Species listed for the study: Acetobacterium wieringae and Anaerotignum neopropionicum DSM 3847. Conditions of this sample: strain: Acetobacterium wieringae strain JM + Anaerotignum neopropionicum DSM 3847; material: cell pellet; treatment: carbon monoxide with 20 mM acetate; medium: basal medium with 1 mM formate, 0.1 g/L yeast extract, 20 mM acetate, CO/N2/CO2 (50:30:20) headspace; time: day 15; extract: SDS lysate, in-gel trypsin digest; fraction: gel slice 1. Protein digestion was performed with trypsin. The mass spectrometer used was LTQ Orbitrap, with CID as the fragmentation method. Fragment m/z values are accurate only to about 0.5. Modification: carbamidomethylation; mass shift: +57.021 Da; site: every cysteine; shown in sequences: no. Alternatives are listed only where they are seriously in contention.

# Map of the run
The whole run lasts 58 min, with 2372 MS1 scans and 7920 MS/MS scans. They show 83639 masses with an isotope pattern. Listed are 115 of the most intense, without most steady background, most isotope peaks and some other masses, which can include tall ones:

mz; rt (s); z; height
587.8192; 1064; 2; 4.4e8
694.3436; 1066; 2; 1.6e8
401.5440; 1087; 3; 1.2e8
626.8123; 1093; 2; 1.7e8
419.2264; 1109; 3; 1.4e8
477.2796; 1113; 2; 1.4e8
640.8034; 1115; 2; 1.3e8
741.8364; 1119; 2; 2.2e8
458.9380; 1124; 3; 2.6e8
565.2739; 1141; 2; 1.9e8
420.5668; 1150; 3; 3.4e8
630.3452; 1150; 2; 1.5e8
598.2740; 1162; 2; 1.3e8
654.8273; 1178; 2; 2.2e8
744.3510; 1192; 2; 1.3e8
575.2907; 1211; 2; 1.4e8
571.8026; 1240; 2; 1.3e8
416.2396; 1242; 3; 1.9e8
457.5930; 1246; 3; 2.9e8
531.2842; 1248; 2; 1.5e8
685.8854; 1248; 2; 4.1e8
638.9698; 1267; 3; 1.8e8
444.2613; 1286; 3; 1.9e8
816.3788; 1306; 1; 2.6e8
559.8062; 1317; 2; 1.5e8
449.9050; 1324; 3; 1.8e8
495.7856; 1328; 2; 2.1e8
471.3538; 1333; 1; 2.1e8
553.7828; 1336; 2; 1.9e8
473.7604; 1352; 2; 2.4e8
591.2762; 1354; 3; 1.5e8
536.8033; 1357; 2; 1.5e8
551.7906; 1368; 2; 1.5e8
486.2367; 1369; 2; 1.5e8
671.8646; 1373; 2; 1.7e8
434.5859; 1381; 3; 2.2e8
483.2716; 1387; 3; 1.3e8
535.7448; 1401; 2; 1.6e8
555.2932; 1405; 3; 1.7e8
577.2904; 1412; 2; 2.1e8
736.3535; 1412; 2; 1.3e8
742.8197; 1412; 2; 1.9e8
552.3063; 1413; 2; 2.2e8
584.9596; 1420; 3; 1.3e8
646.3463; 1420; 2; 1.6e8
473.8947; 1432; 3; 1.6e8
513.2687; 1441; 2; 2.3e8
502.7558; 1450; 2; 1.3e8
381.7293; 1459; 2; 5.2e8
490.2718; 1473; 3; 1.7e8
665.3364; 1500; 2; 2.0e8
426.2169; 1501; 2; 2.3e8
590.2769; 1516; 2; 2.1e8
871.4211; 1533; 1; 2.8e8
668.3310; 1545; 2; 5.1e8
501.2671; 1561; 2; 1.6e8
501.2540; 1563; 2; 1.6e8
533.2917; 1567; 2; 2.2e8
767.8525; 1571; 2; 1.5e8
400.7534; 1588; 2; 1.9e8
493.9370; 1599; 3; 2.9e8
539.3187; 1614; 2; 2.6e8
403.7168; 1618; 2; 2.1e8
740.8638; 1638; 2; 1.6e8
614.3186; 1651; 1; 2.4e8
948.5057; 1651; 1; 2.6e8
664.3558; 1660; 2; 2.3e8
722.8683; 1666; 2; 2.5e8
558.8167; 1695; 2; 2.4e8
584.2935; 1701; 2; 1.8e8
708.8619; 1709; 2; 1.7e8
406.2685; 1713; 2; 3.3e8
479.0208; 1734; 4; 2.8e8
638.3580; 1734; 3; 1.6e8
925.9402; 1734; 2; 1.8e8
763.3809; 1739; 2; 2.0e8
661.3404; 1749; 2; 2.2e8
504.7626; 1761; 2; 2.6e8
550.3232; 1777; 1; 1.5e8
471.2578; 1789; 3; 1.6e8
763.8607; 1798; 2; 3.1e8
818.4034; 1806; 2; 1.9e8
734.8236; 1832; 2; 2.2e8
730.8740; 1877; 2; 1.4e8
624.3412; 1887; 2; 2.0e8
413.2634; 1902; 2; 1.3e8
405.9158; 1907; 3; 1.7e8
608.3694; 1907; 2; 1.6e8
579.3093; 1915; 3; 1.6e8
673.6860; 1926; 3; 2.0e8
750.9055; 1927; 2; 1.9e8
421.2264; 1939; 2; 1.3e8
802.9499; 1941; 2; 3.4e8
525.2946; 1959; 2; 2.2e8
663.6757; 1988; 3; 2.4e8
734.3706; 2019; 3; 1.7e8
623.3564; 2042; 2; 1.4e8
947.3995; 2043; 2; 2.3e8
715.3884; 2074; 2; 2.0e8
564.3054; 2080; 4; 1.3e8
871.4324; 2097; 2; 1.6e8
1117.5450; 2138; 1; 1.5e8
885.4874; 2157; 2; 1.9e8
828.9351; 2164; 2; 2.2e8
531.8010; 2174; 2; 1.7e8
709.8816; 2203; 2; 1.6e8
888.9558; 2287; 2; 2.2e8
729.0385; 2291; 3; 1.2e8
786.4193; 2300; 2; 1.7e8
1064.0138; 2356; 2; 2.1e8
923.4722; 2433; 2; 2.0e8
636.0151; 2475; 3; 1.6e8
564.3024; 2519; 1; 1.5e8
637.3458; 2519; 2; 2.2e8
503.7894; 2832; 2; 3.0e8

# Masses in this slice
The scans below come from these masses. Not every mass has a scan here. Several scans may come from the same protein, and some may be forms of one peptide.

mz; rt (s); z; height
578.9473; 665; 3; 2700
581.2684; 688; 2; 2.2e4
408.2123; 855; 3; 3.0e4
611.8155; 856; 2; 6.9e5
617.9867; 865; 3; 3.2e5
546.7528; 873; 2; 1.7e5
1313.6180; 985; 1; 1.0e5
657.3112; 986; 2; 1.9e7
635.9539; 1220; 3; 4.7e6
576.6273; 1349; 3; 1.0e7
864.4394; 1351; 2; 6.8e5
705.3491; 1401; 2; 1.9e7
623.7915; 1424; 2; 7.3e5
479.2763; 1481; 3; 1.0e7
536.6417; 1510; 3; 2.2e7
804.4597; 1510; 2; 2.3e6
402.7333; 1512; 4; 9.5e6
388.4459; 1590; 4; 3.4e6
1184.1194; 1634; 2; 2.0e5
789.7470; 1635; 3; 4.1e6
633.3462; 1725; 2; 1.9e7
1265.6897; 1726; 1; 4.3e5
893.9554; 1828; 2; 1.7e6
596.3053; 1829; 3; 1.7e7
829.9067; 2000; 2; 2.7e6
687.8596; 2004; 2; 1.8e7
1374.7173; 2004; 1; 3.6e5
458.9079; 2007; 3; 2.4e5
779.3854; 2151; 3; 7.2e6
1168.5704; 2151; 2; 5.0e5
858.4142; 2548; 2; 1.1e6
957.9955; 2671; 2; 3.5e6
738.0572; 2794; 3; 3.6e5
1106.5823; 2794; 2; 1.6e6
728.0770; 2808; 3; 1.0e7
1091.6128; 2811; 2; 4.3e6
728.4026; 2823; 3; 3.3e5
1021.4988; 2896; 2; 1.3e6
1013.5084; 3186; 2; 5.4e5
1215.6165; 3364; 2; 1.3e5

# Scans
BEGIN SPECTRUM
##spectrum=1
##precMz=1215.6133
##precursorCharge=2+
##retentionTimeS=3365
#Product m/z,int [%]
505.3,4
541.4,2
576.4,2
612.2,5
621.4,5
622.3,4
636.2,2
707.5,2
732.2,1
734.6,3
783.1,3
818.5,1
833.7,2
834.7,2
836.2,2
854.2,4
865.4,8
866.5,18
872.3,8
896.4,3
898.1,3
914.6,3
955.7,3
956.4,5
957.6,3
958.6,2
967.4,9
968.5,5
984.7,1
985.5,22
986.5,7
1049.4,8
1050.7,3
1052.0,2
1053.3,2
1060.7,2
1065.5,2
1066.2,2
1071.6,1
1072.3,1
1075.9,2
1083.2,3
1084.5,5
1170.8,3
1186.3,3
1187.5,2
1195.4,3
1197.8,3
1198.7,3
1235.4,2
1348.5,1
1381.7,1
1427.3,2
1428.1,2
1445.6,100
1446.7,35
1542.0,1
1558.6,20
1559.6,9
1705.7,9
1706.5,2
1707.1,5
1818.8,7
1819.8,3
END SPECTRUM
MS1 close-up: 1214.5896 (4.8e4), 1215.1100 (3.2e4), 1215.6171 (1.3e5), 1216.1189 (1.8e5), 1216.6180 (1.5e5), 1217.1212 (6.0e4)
Best match: APGGITDLFIPIWSETGGQDDLK
Confidence in the match: 90%
Also possible: none in contention
Protein: MurNAc-LAA domain-containing protein (FXB42_04285, A0A5D0WT33, Acetobacterium wieringae)
Labelled peaks:
732.2 y7
1049.4 y10
1235.4 y11
1445.6 y13
1558.6 y14
1705.7 y15
1818.8 y16
612.2 b7
872.3 b9
985.5 b10
1195.4 b12
1381.7 b13
854.2 b9-H2O
967.4 b10-H2O or y17²⁺
986.5 b10 M+1
1446.7 y13 M+1
1559.6 y14 M+1
1819.8 y16 M+1

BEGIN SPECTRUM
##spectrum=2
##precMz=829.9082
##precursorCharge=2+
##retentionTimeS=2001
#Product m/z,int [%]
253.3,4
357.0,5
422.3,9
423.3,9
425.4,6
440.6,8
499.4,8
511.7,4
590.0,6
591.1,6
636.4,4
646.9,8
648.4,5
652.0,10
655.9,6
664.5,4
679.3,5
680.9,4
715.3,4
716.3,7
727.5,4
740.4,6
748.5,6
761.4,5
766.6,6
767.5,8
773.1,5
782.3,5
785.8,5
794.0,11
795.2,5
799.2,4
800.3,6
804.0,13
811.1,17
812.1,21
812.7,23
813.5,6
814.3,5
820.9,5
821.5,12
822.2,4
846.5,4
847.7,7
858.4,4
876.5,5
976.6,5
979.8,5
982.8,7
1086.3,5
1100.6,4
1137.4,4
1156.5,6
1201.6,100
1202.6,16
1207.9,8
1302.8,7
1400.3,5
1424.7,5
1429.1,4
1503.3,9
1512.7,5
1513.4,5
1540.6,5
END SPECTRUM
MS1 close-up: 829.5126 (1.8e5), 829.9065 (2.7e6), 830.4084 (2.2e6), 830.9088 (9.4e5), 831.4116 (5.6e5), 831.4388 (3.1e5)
Best match: ENLTPQEMDNILNK
Confidence in the match: 90%
Also possible: none in contention
Protein: Acetate kinase (ackA, A0A136WBA6, Anaerotignum neopropionicum)
Labelled peaks:
716.3 y6
847.7 y7
976.6 y8
1201.6 y10
1302.8 y11
652.0 y11²⁺
812.7 b7
1202.6 y10 M+1

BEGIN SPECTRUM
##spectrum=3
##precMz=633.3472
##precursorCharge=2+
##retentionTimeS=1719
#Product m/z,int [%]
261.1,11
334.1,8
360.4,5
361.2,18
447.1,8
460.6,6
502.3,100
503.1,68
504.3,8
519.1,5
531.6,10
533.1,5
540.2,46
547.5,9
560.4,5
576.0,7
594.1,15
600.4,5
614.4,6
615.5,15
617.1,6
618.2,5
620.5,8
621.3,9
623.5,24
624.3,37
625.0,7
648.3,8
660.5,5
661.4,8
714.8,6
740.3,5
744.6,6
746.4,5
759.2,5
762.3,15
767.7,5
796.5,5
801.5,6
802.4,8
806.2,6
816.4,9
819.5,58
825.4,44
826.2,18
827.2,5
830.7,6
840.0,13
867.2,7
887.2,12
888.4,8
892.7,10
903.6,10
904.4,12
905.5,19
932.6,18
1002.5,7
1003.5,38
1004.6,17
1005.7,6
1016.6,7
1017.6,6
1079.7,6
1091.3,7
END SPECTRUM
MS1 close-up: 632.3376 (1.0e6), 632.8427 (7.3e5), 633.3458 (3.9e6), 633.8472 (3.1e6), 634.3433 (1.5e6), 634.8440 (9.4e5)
Best match: SVFLGNTSVSVR
Confidence in the match: 99%
Also possible: none in contention
Protein: MurNAc-LAA domain-containing protein (FXB42_04285, A0A5D0WT33, Acetobacterium wieringae)
Labelled peaks:
361.2 y3
547.5 y5
648.3 y6
762.3 y7
819.5 y8
932.6 y9
1079.7 y10
540.2 y10²⁺
334.1 b3
447.1 b4
905.5 b9
744.6 y7-H2O
801.5 y8-H2O
802.4 y8-NH3
531.6 y10-H2O²⁺
600.4 b6-H2O
624.3 p-H2O²⁺

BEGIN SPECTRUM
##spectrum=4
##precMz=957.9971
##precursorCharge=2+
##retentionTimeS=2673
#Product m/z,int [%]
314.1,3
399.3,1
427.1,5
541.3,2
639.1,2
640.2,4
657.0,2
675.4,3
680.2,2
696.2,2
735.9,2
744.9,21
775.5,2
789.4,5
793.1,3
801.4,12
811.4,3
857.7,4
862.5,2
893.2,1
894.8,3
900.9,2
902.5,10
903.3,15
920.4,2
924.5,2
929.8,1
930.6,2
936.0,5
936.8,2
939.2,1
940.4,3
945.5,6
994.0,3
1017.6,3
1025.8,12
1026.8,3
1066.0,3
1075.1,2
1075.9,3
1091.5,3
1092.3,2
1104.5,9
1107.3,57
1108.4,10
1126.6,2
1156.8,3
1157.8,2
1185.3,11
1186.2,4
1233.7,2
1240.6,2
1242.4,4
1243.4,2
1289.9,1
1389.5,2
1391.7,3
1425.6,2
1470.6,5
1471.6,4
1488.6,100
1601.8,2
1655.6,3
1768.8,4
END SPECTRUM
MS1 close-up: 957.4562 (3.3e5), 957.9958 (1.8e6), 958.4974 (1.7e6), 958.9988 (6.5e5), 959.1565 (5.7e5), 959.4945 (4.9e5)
Best match: SILIPTWSDINGQDDIK
Confidence in the match: 99%
Also possible: none in contention
Protein: MurNAc-LAA domain-containing protein (FXB42_04285, A0A5D0WT33, Acetobacterium wieringae)
Labelled peaks:
675.4 y6
789.4 y7
902.5 y8
1017.6 y9
1104.5 y10
1391.7 y12
696.2 y12²⁺
1488.6 y13
744.9 y13²⁺
801.4 y14²⁺
314.1 b3
427.1 b4
811.4 b7
1126.6 b10
1240.6 b11
1425.6 b13
1655.6 b15
1768.8 b16
1470.6 y13-H2O
735.9 y13-H2O²⁺

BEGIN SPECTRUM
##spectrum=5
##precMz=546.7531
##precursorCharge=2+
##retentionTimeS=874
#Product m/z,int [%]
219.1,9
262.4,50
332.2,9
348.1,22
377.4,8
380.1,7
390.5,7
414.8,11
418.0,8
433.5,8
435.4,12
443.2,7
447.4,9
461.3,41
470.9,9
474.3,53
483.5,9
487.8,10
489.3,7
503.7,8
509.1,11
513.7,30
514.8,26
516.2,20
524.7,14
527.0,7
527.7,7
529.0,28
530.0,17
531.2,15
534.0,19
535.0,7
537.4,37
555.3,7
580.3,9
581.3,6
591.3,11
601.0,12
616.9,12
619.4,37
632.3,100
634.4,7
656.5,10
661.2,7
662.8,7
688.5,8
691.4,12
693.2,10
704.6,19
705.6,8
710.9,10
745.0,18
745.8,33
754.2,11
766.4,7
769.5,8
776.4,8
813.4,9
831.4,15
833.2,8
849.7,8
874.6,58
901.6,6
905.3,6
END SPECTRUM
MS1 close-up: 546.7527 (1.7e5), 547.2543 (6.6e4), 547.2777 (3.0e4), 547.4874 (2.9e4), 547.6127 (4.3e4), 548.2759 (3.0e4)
Best match: AM[+15.9949]EISAPDSR
Confidence in the match: 99%
Also possible: none in contention
Protein: Acetate kinase (ackA, A0A136WBA6, Anaerotignum neopropionicum)
Labelled peaks:
262.4 y2
377.4 y3
474.3 y4
632.3 y6
874.6 y8
219.1 b2
348.1 b3
461.3 b4
619.4 b6
831.4 b8
443.2 b4-H2O
813.4 b8-H2O
537.4 p-H2O²⁺

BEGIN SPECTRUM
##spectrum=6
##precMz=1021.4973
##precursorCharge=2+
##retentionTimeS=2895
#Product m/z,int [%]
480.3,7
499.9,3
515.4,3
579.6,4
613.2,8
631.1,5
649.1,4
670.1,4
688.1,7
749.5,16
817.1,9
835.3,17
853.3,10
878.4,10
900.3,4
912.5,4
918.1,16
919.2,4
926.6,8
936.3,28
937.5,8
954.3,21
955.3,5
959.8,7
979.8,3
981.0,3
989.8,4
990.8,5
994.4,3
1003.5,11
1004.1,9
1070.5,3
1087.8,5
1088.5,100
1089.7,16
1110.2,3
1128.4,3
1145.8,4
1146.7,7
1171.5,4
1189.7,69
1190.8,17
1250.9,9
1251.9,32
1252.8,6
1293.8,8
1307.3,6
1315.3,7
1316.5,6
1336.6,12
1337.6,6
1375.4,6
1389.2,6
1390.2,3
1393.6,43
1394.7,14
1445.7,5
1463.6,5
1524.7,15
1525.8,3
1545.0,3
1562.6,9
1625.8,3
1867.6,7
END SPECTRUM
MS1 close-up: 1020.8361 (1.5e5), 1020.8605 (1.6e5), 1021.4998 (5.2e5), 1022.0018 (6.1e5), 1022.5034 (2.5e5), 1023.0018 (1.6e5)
Best match: SIDTTMGFTPLEGLVM[+15.9949]GTR
Confidence in the match: 99%
Also possible: none in contention
Protein: Acetate kinase (ackA, A0A136WBA6, Anaerotignum neopropionicum)
Labelled peaks:
480.3 y4
749.5 y7
878.4 y8
1088.5 y10
1189.7 y11
1336.6 y12
1393.6 y13
1524.7 y14
1625.8 y15
649.1 b6
853.3 b8
954.3 b9
1463.6 b14
1562.6 b15
1070.5 y10-H2O
1171.5 y11-H2O
631.1 b6-H2O
688.1 b7-H2O
835.3 b8-H2O
936.3 b9-H2O
1445.7 b14-H2O
955.3 b9 M+1
1089.7 y10 M+1
1190.8 y11 M+1
1337.6 y12 M+1
1394.7 y13 M+1
1525.8 y14 M+1

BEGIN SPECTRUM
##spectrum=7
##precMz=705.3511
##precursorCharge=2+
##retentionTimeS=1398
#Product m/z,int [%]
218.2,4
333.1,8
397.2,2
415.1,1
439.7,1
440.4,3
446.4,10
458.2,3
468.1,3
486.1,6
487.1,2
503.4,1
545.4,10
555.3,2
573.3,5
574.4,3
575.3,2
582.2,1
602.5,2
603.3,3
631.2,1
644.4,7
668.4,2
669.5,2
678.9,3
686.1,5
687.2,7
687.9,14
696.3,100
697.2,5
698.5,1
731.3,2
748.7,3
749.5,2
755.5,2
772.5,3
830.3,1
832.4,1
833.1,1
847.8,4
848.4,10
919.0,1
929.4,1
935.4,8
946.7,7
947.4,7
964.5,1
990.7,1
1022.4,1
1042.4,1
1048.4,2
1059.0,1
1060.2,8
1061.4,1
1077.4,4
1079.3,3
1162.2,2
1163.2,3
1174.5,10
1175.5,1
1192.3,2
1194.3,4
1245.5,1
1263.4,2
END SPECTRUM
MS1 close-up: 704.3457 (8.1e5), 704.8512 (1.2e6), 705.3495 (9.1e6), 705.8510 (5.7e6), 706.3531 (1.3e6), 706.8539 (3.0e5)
Best match: QSDGSYQVVIDAK
Confidence in the match: 99%
Also possible: none in contention
Protein: MurNAc-LAA domain-containing protein (FXB42_04285, A0A5D0WT33, Acetobacterium wieringae)
Labelled peaks:
218.2 y2
333.1 y3
446.4 y4
545.4 y5
644.4 y6
772.5 y7
935.4 y8
1077.4 b10
1192.3 b11
458.2 b5-NH3
848.4 b8-NH3
947.4 b9-NH3
1174.5 b11-H2O
696.3 p-H2O²⁺

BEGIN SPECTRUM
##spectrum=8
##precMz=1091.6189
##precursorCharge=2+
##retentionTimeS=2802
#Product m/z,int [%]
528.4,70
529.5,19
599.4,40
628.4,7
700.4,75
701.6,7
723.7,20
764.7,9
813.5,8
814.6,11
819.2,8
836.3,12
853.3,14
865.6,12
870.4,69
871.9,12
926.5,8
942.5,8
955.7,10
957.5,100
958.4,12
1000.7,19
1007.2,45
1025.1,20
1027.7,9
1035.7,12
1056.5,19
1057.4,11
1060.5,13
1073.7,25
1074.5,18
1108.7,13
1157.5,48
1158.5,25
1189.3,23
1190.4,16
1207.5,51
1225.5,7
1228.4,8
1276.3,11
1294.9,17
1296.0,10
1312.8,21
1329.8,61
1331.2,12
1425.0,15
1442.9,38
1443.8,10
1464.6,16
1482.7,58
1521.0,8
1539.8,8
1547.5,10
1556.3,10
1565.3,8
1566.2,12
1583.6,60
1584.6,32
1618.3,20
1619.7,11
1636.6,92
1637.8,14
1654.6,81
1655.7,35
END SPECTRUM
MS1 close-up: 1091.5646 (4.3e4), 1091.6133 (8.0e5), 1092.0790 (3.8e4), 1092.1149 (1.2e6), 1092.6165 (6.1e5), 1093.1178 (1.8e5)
Best match: AVVNENIITATVSGITAPNGIK
Confidence in the match: 90%
Also possible: none in contention
Protein: MurNAc-LAA domain-containing protein (FXB42_04285, A0A5D0WT33, Acetobacterium wieringae)
Labelled peaks:
528.4 y5
599.4 y6
700.4 y7
813.5 y8
870.4 y9
957.5 y10
1056.5 y11
1157.5 y12
1228.4 y13
1329.8 y14
1442.9 y15
853.3 b8
1225.5 b12
1482.7 b15
1583.6 b16
1654.6 b17
836.3 b8-NH3
1108.7 b11-H2O
1207.5 b12-H2O
1464.6 b15-H2O
926.5 a9
529.5 y5 M+1
701.6 y7 M+1
958.4 y10 M+1
1057.4 y11 M+1
1158.5 y12 M+1
1443.8 y15 M+1
1584.6 b16 M+1
1655.7 b17 M+1

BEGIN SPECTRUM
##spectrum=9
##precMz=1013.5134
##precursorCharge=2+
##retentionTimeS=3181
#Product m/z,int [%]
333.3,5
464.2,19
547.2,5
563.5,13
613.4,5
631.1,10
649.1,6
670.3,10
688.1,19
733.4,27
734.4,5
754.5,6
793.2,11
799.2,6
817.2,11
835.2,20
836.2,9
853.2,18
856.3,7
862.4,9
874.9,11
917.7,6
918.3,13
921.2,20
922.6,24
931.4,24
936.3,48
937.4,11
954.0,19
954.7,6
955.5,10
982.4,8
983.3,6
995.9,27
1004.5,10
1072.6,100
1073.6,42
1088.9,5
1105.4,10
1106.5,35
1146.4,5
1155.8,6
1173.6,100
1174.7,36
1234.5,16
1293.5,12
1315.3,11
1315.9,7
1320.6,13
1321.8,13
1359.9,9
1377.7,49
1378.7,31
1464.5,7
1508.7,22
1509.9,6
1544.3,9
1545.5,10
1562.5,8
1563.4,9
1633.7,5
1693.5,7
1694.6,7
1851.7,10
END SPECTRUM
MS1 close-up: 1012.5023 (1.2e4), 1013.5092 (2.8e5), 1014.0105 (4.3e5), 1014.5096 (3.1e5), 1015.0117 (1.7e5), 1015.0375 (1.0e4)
Compared with scan 6, the neutral mass is about 15.97 Da lighter. Shared peaks include that scan's b6 and b8. Shifted by that mass: that scan's y4 to 464.2, y7 to 733.4, y8 to 862.4, y10 to 1072.6, y11 to 1173.6.
Best match: SIDTTMGFTPLEGLVMGTR
Confidence in the match: 90%
Also possible: none in contention
Protein: Acetate kinase (ackA, A0A136WBA6, Anaerotignum neopropionicum)
Labelled peaks:
333.3 y3
464.2 y4
563.5 y5
733.4 y7
862.4 y8
1072.6 y10
1173.6 y11
1320.6 y12
1377.7 y13
1508.7 y14
856.3 y16²⁺
649.1 b6
853.2 b8
1293.5 b12
1851.7 b18
631.1 b6-H2O
688.1 b7-H2O
835.2 b8-H2O
936.3 b9-H2O
1146.4 b11-H2O
1004.5 p-H2O²⁺
734.4 y7 M+1
836.2 b8-H2O M+1
937.4 b9-H2O M+1
1073.6 y10 M+1
1174.7 y11 M+1
1378.7 y13 M+1
1509.9 y14 M+1

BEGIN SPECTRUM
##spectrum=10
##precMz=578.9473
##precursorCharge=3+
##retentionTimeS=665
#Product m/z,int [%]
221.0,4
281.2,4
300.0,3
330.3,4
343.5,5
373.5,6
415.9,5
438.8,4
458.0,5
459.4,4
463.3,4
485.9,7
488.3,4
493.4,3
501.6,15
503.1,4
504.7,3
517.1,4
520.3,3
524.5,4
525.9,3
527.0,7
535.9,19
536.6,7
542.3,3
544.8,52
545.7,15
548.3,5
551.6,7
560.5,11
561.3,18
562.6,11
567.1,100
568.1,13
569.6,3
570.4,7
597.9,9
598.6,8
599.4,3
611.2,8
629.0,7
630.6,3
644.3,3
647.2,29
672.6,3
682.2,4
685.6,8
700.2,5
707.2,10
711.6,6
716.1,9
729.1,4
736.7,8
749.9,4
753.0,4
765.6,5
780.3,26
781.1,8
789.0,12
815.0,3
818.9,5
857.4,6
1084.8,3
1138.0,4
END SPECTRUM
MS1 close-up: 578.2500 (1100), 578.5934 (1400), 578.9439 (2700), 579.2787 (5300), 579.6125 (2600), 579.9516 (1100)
Best match: SASSQSVSSTQSPQPTR
Confidence in the match: 99%
Also possible: none in contention
Protein: Zinc ribbon domain-containing protein (FXB42_00770, A0A5D0WVN0, Acetobacterium wieringae)
Labelled peaks:
373.5 y3
598.6 y5
685.6 y6
458.0 y8²⁺
544.8 y10²⁺
789.0 y15²⁺
548.3 b6
525.9 b11²⁺
569.6 b12²⁺
682.2 b14²⁺
535.9 y10-H2O²⁺
736.7 y14-H2O²⁺
560.5 b12-H2O²⁺
501.6 y9²⁺ or y4

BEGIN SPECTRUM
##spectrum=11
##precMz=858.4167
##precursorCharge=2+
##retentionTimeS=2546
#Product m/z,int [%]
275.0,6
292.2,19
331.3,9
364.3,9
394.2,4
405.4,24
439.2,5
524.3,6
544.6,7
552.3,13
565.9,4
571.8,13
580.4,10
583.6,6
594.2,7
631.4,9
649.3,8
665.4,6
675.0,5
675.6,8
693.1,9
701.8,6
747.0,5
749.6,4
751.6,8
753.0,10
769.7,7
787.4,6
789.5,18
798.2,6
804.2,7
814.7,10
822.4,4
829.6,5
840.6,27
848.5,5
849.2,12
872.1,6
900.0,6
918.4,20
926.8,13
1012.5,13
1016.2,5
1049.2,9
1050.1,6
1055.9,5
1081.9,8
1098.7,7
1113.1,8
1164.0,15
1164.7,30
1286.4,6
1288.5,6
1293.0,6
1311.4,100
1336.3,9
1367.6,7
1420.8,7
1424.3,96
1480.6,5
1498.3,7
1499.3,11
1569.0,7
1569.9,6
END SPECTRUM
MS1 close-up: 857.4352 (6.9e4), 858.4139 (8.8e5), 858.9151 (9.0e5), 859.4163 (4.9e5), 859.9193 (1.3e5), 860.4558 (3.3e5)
Best match: YQLFDMEEETVLAK
Confidence in the match: 99%
Also possible: none in contention
Protein: Acetate kinase (ackA, A0A136WBA6, Anaerotignum neopropionicum)
Labelled peaks:
331.3 y3
789.5 y7
918.4 y8
1164.7 y10
1311.4 y11
1424.3 y12
292.2 b2
405.4 b3
552.3 b4
798.2 b6
1286.4 b10
275.0 b2-NH3
649.3 b5-H2O
1367.6 b11-H2O
1480.6 b12-H2O
524.3 a4
849.2 p-H2O²⁺

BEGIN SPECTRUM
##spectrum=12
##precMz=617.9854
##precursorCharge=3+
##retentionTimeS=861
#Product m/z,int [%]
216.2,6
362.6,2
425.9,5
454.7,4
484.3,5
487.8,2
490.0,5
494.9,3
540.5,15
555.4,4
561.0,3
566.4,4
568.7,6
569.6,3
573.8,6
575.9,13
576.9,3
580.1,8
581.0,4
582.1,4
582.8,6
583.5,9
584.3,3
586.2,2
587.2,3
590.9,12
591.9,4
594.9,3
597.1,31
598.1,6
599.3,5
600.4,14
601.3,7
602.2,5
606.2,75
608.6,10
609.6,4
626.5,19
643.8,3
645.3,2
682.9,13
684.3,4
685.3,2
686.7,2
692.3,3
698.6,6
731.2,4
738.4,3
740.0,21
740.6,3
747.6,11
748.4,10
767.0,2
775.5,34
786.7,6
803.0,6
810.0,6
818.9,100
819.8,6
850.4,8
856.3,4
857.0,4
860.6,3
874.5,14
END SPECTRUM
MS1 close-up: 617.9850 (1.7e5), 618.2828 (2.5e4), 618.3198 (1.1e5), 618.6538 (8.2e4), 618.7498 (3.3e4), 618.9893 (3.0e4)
Best match: NTSANITATKPM[+15.9949]TASTVK
Confidence in the match: 99%
Also possible: none in contention
Protein: MurNAc-LAA domain-containing protein (FXB42_04285, A0A5D0WT33, Acetobacterium wieringae)
Labelled peaks:
606.2 y6
850.4 y8
540.5 y10²⁺
575.9 y11²⁺
626.5 y12²⁺
682.9 y13²⁺
740.0 y14²⁺
775.5 y15²⁺
818.9 y16²⁺
216.2 b2
874.5 b9

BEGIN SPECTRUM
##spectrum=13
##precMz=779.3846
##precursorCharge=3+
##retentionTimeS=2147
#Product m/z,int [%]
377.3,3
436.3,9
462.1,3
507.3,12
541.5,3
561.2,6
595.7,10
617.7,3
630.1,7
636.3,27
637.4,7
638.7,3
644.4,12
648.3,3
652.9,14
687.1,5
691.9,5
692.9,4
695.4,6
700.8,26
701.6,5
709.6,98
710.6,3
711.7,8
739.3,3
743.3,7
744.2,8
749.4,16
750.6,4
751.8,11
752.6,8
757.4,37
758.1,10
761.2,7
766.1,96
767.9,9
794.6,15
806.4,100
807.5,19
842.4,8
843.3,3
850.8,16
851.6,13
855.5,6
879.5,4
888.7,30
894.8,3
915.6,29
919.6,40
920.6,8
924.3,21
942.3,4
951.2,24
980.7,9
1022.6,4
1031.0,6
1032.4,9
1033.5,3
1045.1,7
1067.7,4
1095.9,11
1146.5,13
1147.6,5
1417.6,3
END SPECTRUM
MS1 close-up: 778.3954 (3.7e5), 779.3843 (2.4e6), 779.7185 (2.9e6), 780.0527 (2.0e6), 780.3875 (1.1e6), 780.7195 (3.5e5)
Best match: CSELAPLHNPANLIGIEACEK
Confidence in the match: 99%
Also possible: none in contention
Protein: Acetate kinase (ackA, A0A136WBA6, Anaerotignum neopropionicum)
Labelled peaks:
436.3 y3
507.3 y4
636.3 y5
749.4 y6
806.4 y7
919.6 y8
1146.5 y10
888.7 y16²⁺
924.3 y17²⁺
980.7 y18²⁺
1045.1 y19²⁺
377.3 b3
561.2 b5
1022.6 b9
595.7 b11²⁺
652.9 b12²⁺
1417.6 b13
709.6 b13²⁺
766.1 b14²⁺
794.6 b15²⁺
850.8 b16²⁺
951.2 b18²⁺
1031.0 b19²⁺
1095.9 b20²⁺
879.5 y16-H2O²⁺
757.4 b14-H2O²⁺ or b14-NH3²⁺
637.4 y5 M+1
750.6 y6 M+1
807.5 y7 M+1
920.6 y8 M+1
1147.6 y10 M+1

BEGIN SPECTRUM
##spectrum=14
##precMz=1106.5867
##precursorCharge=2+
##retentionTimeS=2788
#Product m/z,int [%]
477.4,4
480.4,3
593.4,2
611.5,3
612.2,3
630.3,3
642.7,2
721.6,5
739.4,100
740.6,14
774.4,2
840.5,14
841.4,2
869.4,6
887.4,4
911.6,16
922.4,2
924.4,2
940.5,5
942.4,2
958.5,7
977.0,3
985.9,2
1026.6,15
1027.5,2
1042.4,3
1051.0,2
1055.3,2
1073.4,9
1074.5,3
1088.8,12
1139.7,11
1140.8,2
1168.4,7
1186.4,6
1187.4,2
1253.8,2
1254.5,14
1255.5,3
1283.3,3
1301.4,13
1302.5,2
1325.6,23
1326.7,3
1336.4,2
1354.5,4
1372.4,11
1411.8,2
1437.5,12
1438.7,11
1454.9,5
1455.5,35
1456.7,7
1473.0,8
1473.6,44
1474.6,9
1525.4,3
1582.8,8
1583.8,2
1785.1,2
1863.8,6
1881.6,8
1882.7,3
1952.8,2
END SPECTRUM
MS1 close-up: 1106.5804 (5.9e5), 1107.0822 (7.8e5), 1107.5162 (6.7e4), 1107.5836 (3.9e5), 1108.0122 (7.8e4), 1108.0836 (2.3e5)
Best match: AGLWSDGSLADLDATPPTIALK
Confidence in the match: 99%
Also possible: none in contention
Protein: MurNAc-LAA domain-containing protein (FXB42_04285, A0A5D0WT33, Acetobacterium wieringae)
Labelled peaks:
739.4 y7
840.5 y8
911.6 y9
1026.6 y10
1139.7 y11
1254.5 y12
1325.6 y13
1582.8 y16
985.9 y19²⁺
1042.4 y20²⁺
630.3 b6
774.4 b8
887.4 b9
958.5 b10
1073.4 b11
1186.4 b12
1301.4 b13
1372.4 b14
1473.6 b15
1881.6 b19
869.4 b9-H2O
940.5 b10-H2O
1055.3 b11-H2O
1168.4 b12-H2O
1354.5 b14-H2O
1455.5 b15-H2O
1863.8 b19-H2O
740.6 y7 M+1
841.4 y8 M+1
1027.5 y10 M+1
1074.5 b11 M+1
1140.8 y11 M+1
1187.4 b12 M+1
1255.5 y12 M+1
1302.5 b13 M+1
1326.7 y13 M+1
1456.7 b15-H2O M+1
1474.6 b15 M+1
1583.8 y16 M+1
1882.7 b19 M+1

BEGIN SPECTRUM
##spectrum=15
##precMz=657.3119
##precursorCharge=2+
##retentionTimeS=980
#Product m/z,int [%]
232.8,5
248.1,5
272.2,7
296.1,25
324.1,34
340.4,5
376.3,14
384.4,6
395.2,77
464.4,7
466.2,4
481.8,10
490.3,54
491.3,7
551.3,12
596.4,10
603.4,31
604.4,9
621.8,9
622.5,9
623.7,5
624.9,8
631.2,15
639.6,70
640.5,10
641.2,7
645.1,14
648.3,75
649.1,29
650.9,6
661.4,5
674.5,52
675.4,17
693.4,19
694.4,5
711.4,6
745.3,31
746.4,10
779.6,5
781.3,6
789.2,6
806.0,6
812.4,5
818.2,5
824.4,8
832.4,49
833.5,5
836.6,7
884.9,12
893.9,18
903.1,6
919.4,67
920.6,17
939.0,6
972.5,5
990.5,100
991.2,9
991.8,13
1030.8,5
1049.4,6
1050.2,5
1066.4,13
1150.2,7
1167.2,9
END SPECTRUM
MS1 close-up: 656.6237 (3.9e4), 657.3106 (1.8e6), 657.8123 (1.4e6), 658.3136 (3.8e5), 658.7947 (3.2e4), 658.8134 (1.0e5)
Best match: CYASSAALNQTK
Confidence in the match: 99%
Also possible: none in contention
Protein: MurNAc-LAA domain-containing protein (FXB42_04285, A0A5D0WT33, Acetobacterium wieringae)
Labelled peaks:
248.1 y2
376.3 y3
490.3 y4
603.4 y5
674.5 y6
745.3 y7
832.4 y8
919.4 y9
990.5 y10
324.1 b2
395.2 b3
711.4 b7
824.4 b8
1066.4 b10
972.5 y10-H2O
551.3 b5-H2O
693.4 b7-H2O
1049.4 b10-NH3
296.1 a2
648.3 p-H2O²⁺
491.3 y4 M+1
604.4 y5 M+1
675.4 y6 M+1
694.4 b7-H2O M+1
746.4 y7 M+1
833.5 y8 M+1
920.6 y9 M+1
1050.2 b10-NH3 M+1

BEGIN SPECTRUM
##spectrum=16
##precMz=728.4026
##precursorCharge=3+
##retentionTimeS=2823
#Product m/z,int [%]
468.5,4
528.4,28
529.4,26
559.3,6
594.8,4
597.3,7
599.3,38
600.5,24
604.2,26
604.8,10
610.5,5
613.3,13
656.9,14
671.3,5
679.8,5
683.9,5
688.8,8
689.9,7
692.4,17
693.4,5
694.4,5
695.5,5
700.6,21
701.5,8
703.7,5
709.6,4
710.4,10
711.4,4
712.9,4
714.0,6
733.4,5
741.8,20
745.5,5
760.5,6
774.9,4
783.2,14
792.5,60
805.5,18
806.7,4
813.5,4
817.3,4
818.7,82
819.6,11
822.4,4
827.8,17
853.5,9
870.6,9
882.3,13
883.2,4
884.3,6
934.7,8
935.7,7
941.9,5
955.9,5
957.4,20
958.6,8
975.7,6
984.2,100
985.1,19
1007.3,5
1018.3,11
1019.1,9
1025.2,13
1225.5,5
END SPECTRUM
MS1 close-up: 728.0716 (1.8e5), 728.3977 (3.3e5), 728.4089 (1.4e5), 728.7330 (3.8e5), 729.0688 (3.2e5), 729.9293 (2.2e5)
Best match: AVVNENIITATVSGITAPN[+0.9840]GIK
Confidence in the match: 75%
Also possible: AVVNENIITATVSGITAPNGIK as its M+1 isotope, 15%
A deamidated peptide is hard to tell from a heavier isotope of the unmodified one.
Protein: MurNAc-LAA domain-containing protein (FXB42_04285, A0A5D0WT33, Acetobacterium wieringae)
Labelled peaks (top candidate):
957.4 y19²⁺
1007.3 y20²⁺
853.5 b8
613.3 b12²⁺
741.8 b15²⁺
792.5 b16²⁺
599.3 a6
656.9 b13²⁺ or y14-H2O²⁺
827.8 b17²⁺ or y17-NH3²⁺

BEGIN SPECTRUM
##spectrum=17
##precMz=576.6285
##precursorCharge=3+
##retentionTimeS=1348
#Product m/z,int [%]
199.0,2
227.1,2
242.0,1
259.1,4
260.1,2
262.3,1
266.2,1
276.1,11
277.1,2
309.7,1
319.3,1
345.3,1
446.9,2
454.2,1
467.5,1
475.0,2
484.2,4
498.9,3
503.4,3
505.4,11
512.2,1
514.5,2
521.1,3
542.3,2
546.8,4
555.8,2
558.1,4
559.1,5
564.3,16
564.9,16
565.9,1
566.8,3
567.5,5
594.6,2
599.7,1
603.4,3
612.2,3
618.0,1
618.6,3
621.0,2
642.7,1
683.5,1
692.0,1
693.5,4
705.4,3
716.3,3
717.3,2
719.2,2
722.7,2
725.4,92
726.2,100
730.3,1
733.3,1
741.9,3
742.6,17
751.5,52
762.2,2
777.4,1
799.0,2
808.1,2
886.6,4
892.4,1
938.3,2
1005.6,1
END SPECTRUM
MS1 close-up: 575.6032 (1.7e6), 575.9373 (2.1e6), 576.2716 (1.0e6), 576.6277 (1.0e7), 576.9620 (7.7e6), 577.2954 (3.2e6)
Best match: IITCHLGNGGSICAVR
Confidence in the match: 99%
Also possible: none in contention
Protein: Acetate kinase (ackA, A0A136WBA6, Anaerotignum neopropionicum)
Labelled peaks:
505.4 y4
618.6 y5
705.4 y6
751.5 y14²⁺
484.2 b9²⁺
555.8 b11²⁺
742.6 y14-H2O²⁺
503.4 b10-H2O²⁺
546.8 b11-H2O²⁺
603.4 b12-H2O²⁺

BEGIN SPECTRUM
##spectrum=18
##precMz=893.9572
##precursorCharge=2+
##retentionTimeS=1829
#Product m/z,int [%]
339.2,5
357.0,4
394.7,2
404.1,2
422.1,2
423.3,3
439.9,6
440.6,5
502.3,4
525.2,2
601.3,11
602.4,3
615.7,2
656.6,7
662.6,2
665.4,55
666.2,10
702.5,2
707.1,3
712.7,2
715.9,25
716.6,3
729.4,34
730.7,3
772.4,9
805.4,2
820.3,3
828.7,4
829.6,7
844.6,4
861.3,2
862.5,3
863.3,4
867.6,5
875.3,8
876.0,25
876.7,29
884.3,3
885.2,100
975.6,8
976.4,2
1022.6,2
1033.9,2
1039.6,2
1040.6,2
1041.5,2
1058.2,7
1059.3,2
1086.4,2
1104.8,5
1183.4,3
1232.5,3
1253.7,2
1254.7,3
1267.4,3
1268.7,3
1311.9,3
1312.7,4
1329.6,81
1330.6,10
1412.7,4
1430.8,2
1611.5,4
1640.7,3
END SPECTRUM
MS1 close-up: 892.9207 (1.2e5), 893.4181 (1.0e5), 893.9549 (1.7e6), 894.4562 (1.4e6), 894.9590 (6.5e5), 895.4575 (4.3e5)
Relative to scan 2, this peptide measures about 128.10 Da heavier. Moved by the same mass, divided by the ion's charge: scan 2's y6 to 844.6 (y7 here), y7 to 975.6 (y8 here), y10 to 1329.6 (y11 here), y11 to 1430.8 (y12 here), y11²⁺ to 715.9 (y12²⁺ here).
Best match: ENLTPQEMDNILNKK
Confidence in the match: 99%
Also possible: none in contention
Protein: Acetate kinase (ackA, A0A136WBA6, Anaerotignum neopropionicum)
Labelled peaks:
502.3 y4
729.4 y6
844.6 y7
975.6 y8
1232.5 y10
1329.6 y11
1430.8 y12
715.9 y12²⁺
772.4 y13²⁺
357.0 b3
1058.2 b9
1086.4 y9-H2O
1312.7 y11-NH3
1412.7 y12-H2O
339.2 b3-H2O
1267.4 b11-H2O
665.4 y11²⁺ or b6-H2O
885.2 p-H2O²⁺
976.4 y8 M+1
1059.3 b9 M+1
1330.6 y11 M+1

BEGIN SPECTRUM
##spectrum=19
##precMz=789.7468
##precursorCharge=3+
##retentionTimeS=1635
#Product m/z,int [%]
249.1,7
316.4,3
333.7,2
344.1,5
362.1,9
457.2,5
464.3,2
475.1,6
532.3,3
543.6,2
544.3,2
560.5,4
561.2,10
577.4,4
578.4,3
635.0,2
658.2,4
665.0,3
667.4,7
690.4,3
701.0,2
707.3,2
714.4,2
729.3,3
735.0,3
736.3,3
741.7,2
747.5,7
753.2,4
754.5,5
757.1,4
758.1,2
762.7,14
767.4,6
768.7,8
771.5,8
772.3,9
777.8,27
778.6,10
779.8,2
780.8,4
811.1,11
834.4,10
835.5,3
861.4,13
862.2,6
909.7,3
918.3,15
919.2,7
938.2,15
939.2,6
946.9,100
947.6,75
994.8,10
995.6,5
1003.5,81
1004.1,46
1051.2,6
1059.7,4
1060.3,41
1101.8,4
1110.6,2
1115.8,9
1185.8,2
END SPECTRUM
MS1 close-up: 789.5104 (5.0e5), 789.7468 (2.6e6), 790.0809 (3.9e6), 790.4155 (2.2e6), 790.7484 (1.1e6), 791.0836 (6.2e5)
Best match: M[+15.9949]TLLGNTSANITATKPMTASTVK
Confidence in the match: 90%
Also possible: none in contention
Protein: MurNAc-LAA domain-containing protein (FXB42_04285, A0A5D0WT33, Acetobacterium wieringae)
Labelled peaks:
811.1 y16²⁺
861.4 y17²⁺
918.3 y18²⁺
946.9 y19²⁺
1003.5 y20²⁺
1060.3 y21²⁺
1110.6 y22²⁺
249.1 b2
362.1 b3
475.1 b4
747.5 b7
938.2 y19-H2O²⁺
994.8 y20-H2O²⁺
344.1 b3-H2O
457.2 b4-H2O
834.4 b8 or y8

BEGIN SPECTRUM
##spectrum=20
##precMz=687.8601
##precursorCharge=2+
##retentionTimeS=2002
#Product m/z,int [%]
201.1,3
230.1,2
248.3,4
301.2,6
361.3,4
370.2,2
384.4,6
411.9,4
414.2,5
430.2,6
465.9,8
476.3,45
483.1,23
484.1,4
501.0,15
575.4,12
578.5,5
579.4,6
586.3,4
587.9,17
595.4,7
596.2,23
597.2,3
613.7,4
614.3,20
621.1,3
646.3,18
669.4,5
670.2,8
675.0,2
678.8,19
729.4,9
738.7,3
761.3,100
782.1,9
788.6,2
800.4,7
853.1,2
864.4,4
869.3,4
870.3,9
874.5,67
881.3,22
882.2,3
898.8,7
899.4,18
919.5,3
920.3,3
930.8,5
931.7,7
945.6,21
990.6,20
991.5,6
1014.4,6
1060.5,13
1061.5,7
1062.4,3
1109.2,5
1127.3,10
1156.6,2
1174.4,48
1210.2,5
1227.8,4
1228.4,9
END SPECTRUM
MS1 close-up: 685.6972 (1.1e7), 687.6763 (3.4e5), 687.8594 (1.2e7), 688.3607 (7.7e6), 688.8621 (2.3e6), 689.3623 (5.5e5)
Best match: SINDAIDAVDLTK
Confidence in the match: 99%
Also possible: none in contention
Protein: DUF1858 domain-containing protein (ACWI_30300, A0A1F2PET9, Acetobacterium wieringae)
Labelled peaks:
248.3 y2
361.3 y3
476.3 y4
575.4 y5
646.3 y6
761.3 y7
874.5 y8
945.6 y9
1060.5 y10
1174.4 y11
587.9 y11²⁺
201.1 b2
430.2 b4
501.0 b5
614.3 b6
729.4 b7
800.4 b8
899.4 b9
1014.4 b10
1127.3 b11
1228.4 b12
230.1 y2-H2O
1156.6 y11-H2O
483.1 b5-H2O
596.2 b6-H2O
881.3 b9-H2O
586.3 a6
678.8 p-H2O²⁺
882.2 b9-H2O M+1
1061.5 y10 M+1

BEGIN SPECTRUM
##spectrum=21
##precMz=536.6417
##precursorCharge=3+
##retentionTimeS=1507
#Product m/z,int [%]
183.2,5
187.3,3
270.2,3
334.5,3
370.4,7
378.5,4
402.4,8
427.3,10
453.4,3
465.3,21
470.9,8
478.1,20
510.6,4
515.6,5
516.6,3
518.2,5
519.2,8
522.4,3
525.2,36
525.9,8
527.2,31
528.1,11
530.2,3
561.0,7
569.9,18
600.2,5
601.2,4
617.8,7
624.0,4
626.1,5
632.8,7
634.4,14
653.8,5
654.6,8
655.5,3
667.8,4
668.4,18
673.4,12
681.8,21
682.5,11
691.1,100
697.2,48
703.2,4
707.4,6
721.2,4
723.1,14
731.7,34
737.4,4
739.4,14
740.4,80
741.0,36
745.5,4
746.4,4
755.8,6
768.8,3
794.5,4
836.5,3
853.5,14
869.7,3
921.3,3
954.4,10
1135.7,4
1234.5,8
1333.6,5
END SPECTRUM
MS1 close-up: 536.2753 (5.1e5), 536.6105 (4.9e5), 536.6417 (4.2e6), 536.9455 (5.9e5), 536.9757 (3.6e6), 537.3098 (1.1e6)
Best match: KVLEALTNAEHGVVK
Confidence in the match: 99%
Also possible: none in contention
Protein: Acetate kinase (ackA, A0A136WBA6, Anaerotignum neopropionicum)
Labelled peaks:
402.4 y4
270.2 y5²⁺
668.4 y6
739.4 y7
370.4 y7²⁺
853.5 y8
427.3 y8²⁺
954.4 y9
478.1 y9²⁺
569.9 y11²⁺
634.4 y12²⁺
691.1 y13²⁺
740.4 y14²⁺
654.6 b6
378.5 b7²⁺
869.7 b8
470.9 b9²⁺
731.7 b14²⁺
522.4 y5-NH3
453.4 b4-NH3
737.4 b7-H2O
681.8 b13²⁺ or y13-H2O²⁺
655.5 b6 M+1

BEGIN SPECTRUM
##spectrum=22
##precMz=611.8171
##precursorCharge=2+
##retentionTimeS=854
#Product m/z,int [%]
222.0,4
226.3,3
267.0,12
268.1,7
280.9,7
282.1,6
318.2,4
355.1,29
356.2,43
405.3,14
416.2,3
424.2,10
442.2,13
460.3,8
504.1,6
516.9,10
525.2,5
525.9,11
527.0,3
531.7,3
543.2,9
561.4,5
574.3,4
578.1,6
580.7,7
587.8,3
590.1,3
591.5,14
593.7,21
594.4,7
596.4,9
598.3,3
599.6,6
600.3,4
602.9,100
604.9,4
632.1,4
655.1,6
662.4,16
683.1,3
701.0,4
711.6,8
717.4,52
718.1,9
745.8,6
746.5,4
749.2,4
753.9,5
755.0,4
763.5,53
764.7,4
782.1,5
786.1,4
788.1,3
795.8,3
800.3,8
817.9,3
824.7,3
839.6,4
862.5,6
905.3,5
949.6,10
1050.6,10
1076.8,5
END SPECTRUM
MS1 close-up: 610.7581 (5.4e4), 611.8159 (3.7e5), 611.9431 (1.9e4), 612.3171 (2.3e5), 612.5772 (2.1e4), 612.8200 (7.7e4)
Best match: TATSVTASVSGNK
Confidence in the match: 99%
Also possible: none in contention
Protein: MurNAc-LAA domain-containing protein (FXB42_04285, A0A5D0WT33, Acetobacterium wieringae)
Labelled peaks:
318.2 y3
405.3 y4
591.5 y6
662.4 y7
763.5 y8
862.5 y9
949.6 y10
1050.6 y11
525.9 y11²⁺
460.3 b5
574.3 y6-NH3
746.5 y8-NH3
516.9 y11-H2O²⁺
442.2 b5-H2O
602.9 p-H2O²⁺

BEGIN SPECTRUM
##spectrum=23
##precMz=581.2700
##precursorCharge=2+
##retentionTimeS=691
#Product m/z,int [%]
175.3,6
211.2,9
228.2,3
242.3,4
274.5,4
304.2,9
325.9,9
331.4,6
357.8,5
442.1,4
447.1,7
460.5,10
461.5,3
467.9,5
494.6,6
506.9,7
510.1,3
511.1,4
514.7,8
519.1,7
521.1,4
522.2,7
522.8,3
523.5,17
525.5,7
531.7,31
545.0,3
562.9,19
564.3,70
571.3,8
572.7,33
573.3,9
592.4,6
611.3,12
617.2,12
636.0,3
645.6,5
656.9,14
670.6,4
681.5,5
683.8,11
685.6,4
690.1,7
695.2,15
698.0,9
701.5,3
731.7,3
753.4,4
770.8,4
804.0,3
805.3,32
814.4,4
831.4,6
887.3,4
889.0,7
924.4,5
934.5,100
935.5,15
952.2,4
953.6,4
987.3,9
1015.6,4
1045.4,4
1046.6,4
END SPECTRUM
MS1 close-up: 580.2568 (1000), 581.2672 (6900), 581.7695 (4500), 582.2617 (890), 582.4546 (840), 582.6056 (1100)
Best match: VQECNAEGVR
Confidence in the match: 99%
Also possible: none in contention
Protein: MurNAc-LAA domain-containing protein (FXB42_04285, A0A5D0WT33, Acetobacterium wieringae)
Labelled peaks:
175.3 y1
331.4 y3
460.5 y4
805.3 y7
934.5 y8
467.9 y8²⁺
228.2 b2
831.4 b7
987.3 b9
211.2 b2-NH3
814.4 b7-NH3
531.7 y9²⁺ or y5
572.7 p-H2O²⁺
461.5 y4 M+1
935.5 y8 M+1

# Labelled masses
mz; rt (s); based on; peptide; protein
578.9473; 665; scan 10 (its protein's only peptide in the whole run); SASSQSVSSTQSPQPTR; Zinc ribbon domain-containing protein (A0A5D0WVN0) (rests on one peptide)
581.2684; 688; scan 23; VQECNAEGVR; MurNAc-LAA domain-containing protein (A0A5D0WT33)
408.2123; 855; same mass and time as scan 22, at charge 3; TATSVTASVSGNK; MurNAc-LAA domain-containing protein (A0A5D0WT33)
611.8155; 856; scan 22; TATSVTASVSGNK; MurNAc-LAA domain-containing protein (A0A5D0WT33)
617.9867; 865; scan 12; NTSANITATKPM[+15.9949]TASTVK; MurNAc-LAA domain-containing protein (A0A5D0WT33)
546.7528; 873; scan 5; AM[+15.9949]EISAPDSR; ackA
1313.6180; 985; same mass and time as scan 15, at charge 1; CYASSAALNQTK; MurNAc-LAA domain-containing protein (A0A5D0WT33)
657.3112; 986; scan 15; CYASSAALNQTK; MurNAc-LAA domain-containing protein (A0A5D0WT33)
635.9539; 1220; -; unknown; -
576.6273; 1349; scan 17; IITCHLGNGGSICAVR; ackA
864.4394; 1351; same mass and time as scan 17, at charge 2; IITCHLGNGGSICAVR; ackA
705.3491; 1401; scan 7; QSDGSYQVVIDAK; MurNAc-LAA domain-containing protein (A0A5D0WT33)
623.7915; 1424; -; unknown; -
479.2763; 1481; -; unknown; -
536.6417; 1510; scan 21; KVLEALTNAEHGVVK; ackA
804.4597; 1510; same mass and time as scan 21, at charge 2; KVLEALTNAEHGVVK; ackA
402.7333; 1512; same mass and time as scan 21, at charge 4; KVLEALTNAEHGVVK; ackA
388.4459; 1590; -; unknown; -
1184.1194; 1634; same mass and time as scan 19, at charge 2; M[+15.9949]TLLGNTSANITATKPMTASTVK; MurNAc-LAA domain-containing protein (A0A5D0WT33)
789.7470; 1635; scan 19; M[+15.9949]TLLGNTSANITATKPMTASTVK; MurNAc-LAA domain-containing protein (A0A5D0WT33)
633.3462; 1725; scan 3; SVFLGNTSVSVR; MurNAc-LAA domain-containing protein (A0A5D0WT33)
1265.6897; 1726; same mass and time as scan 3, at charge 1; SVFLGNTSVSVR; MurNAc-LAA domain-containing protein (A0A5D0WT33)
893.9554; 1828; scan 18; ENLTPQEMDNILNKK; ackA
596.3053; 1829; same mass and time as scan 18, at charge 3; ENLTPQEMDNILNKK; ackA
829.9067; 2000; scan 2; ENLTPQEMDNILNK; ackA
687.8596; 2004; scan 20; SINDAIDAVDLTK; DUF1858 domain-containing protein (A0A1F2PET9)
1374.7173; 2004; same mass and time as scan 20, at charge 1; SINDAIDAVDLTK; DUF1858 domain-containing protein (A0A1F2PET9)
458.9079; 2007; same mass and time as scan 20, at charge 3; SINDAIDAVDLTK; DUF1858 domain-containing protein (A0A1F2PET9)
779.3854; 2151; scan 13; CSELAPLHNPANLIGIEACEK; ackA
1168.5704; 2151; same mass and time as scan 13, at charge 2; CSELAPLHNPANLIGIEACEK; ackA
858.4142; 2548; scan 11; YQLFDMEEETVLAK; ackA
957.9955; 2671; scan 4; SILIPTWSDINGQDDIK; MurNAc-LAA domain-containing protein (A0A5D0WT33)
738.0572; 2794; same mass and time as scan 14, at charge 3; AGLWSDGSLADLDATPPTIALK; MurNAc-LAA domain-containing protein (A0A5D0WT33)
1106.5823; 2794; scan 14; AGLWSDGSLADLDATPPTIALK; MurNAc-LAA domain-containing protein (A0A5D0WT33)
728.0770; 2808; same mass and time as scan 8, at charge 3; AVVNENIITATVSGITAPNGIK; MurNAc-LAA domain-containing protein (A0A5D0WT33)
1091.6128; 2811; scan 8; AVVNENIITATVSGITAPNGIK; MurNAc-LAA domain-containing protein (A0A5D0WT33)
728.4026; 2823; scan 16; AVVNENIITATVSGITAPN[+0.9840]GIK (uncertain); MurNAc-LAA domain-containing protein (A0A5D0WT33)
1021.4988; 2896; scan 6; SIDTTMGFTPLEGLVM[+15.9949]GTR; ackA
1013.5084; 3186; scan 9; SIDTTMGFTPLEGLVMGTR; ackA
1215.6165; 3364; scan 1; APGGITDLFIPIWSETGGQDDLK; MurNAc-LAA domain-containing protein (A0A5D0WT33)

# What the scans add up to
- Scans 1, 3, 4, 7, 8, 12, 14, 15, 16, 19, 22 and 23: 11 peptides of MurNAc-LAA domain-containing protein (FXB42_04285, A0A5D0WT33, Acetobacterium wieringae). These scans cover residues 157-178, 390-412, 570-582, 655-716, 723-735, 757-768, 815-824 and 890-901 of its 941 residues.
- Scans 2, 5, 6, 9, 11, 13, 17, 18 and 21: 8 peptides of Acetate kinase (ackA, A0A136WBA6, Anaerotignum neopropionicum). These scans cover residues 15-28, 66-80, 116-136, 204-219, 223-241, 257-271 and 365-374 of its 398 residues.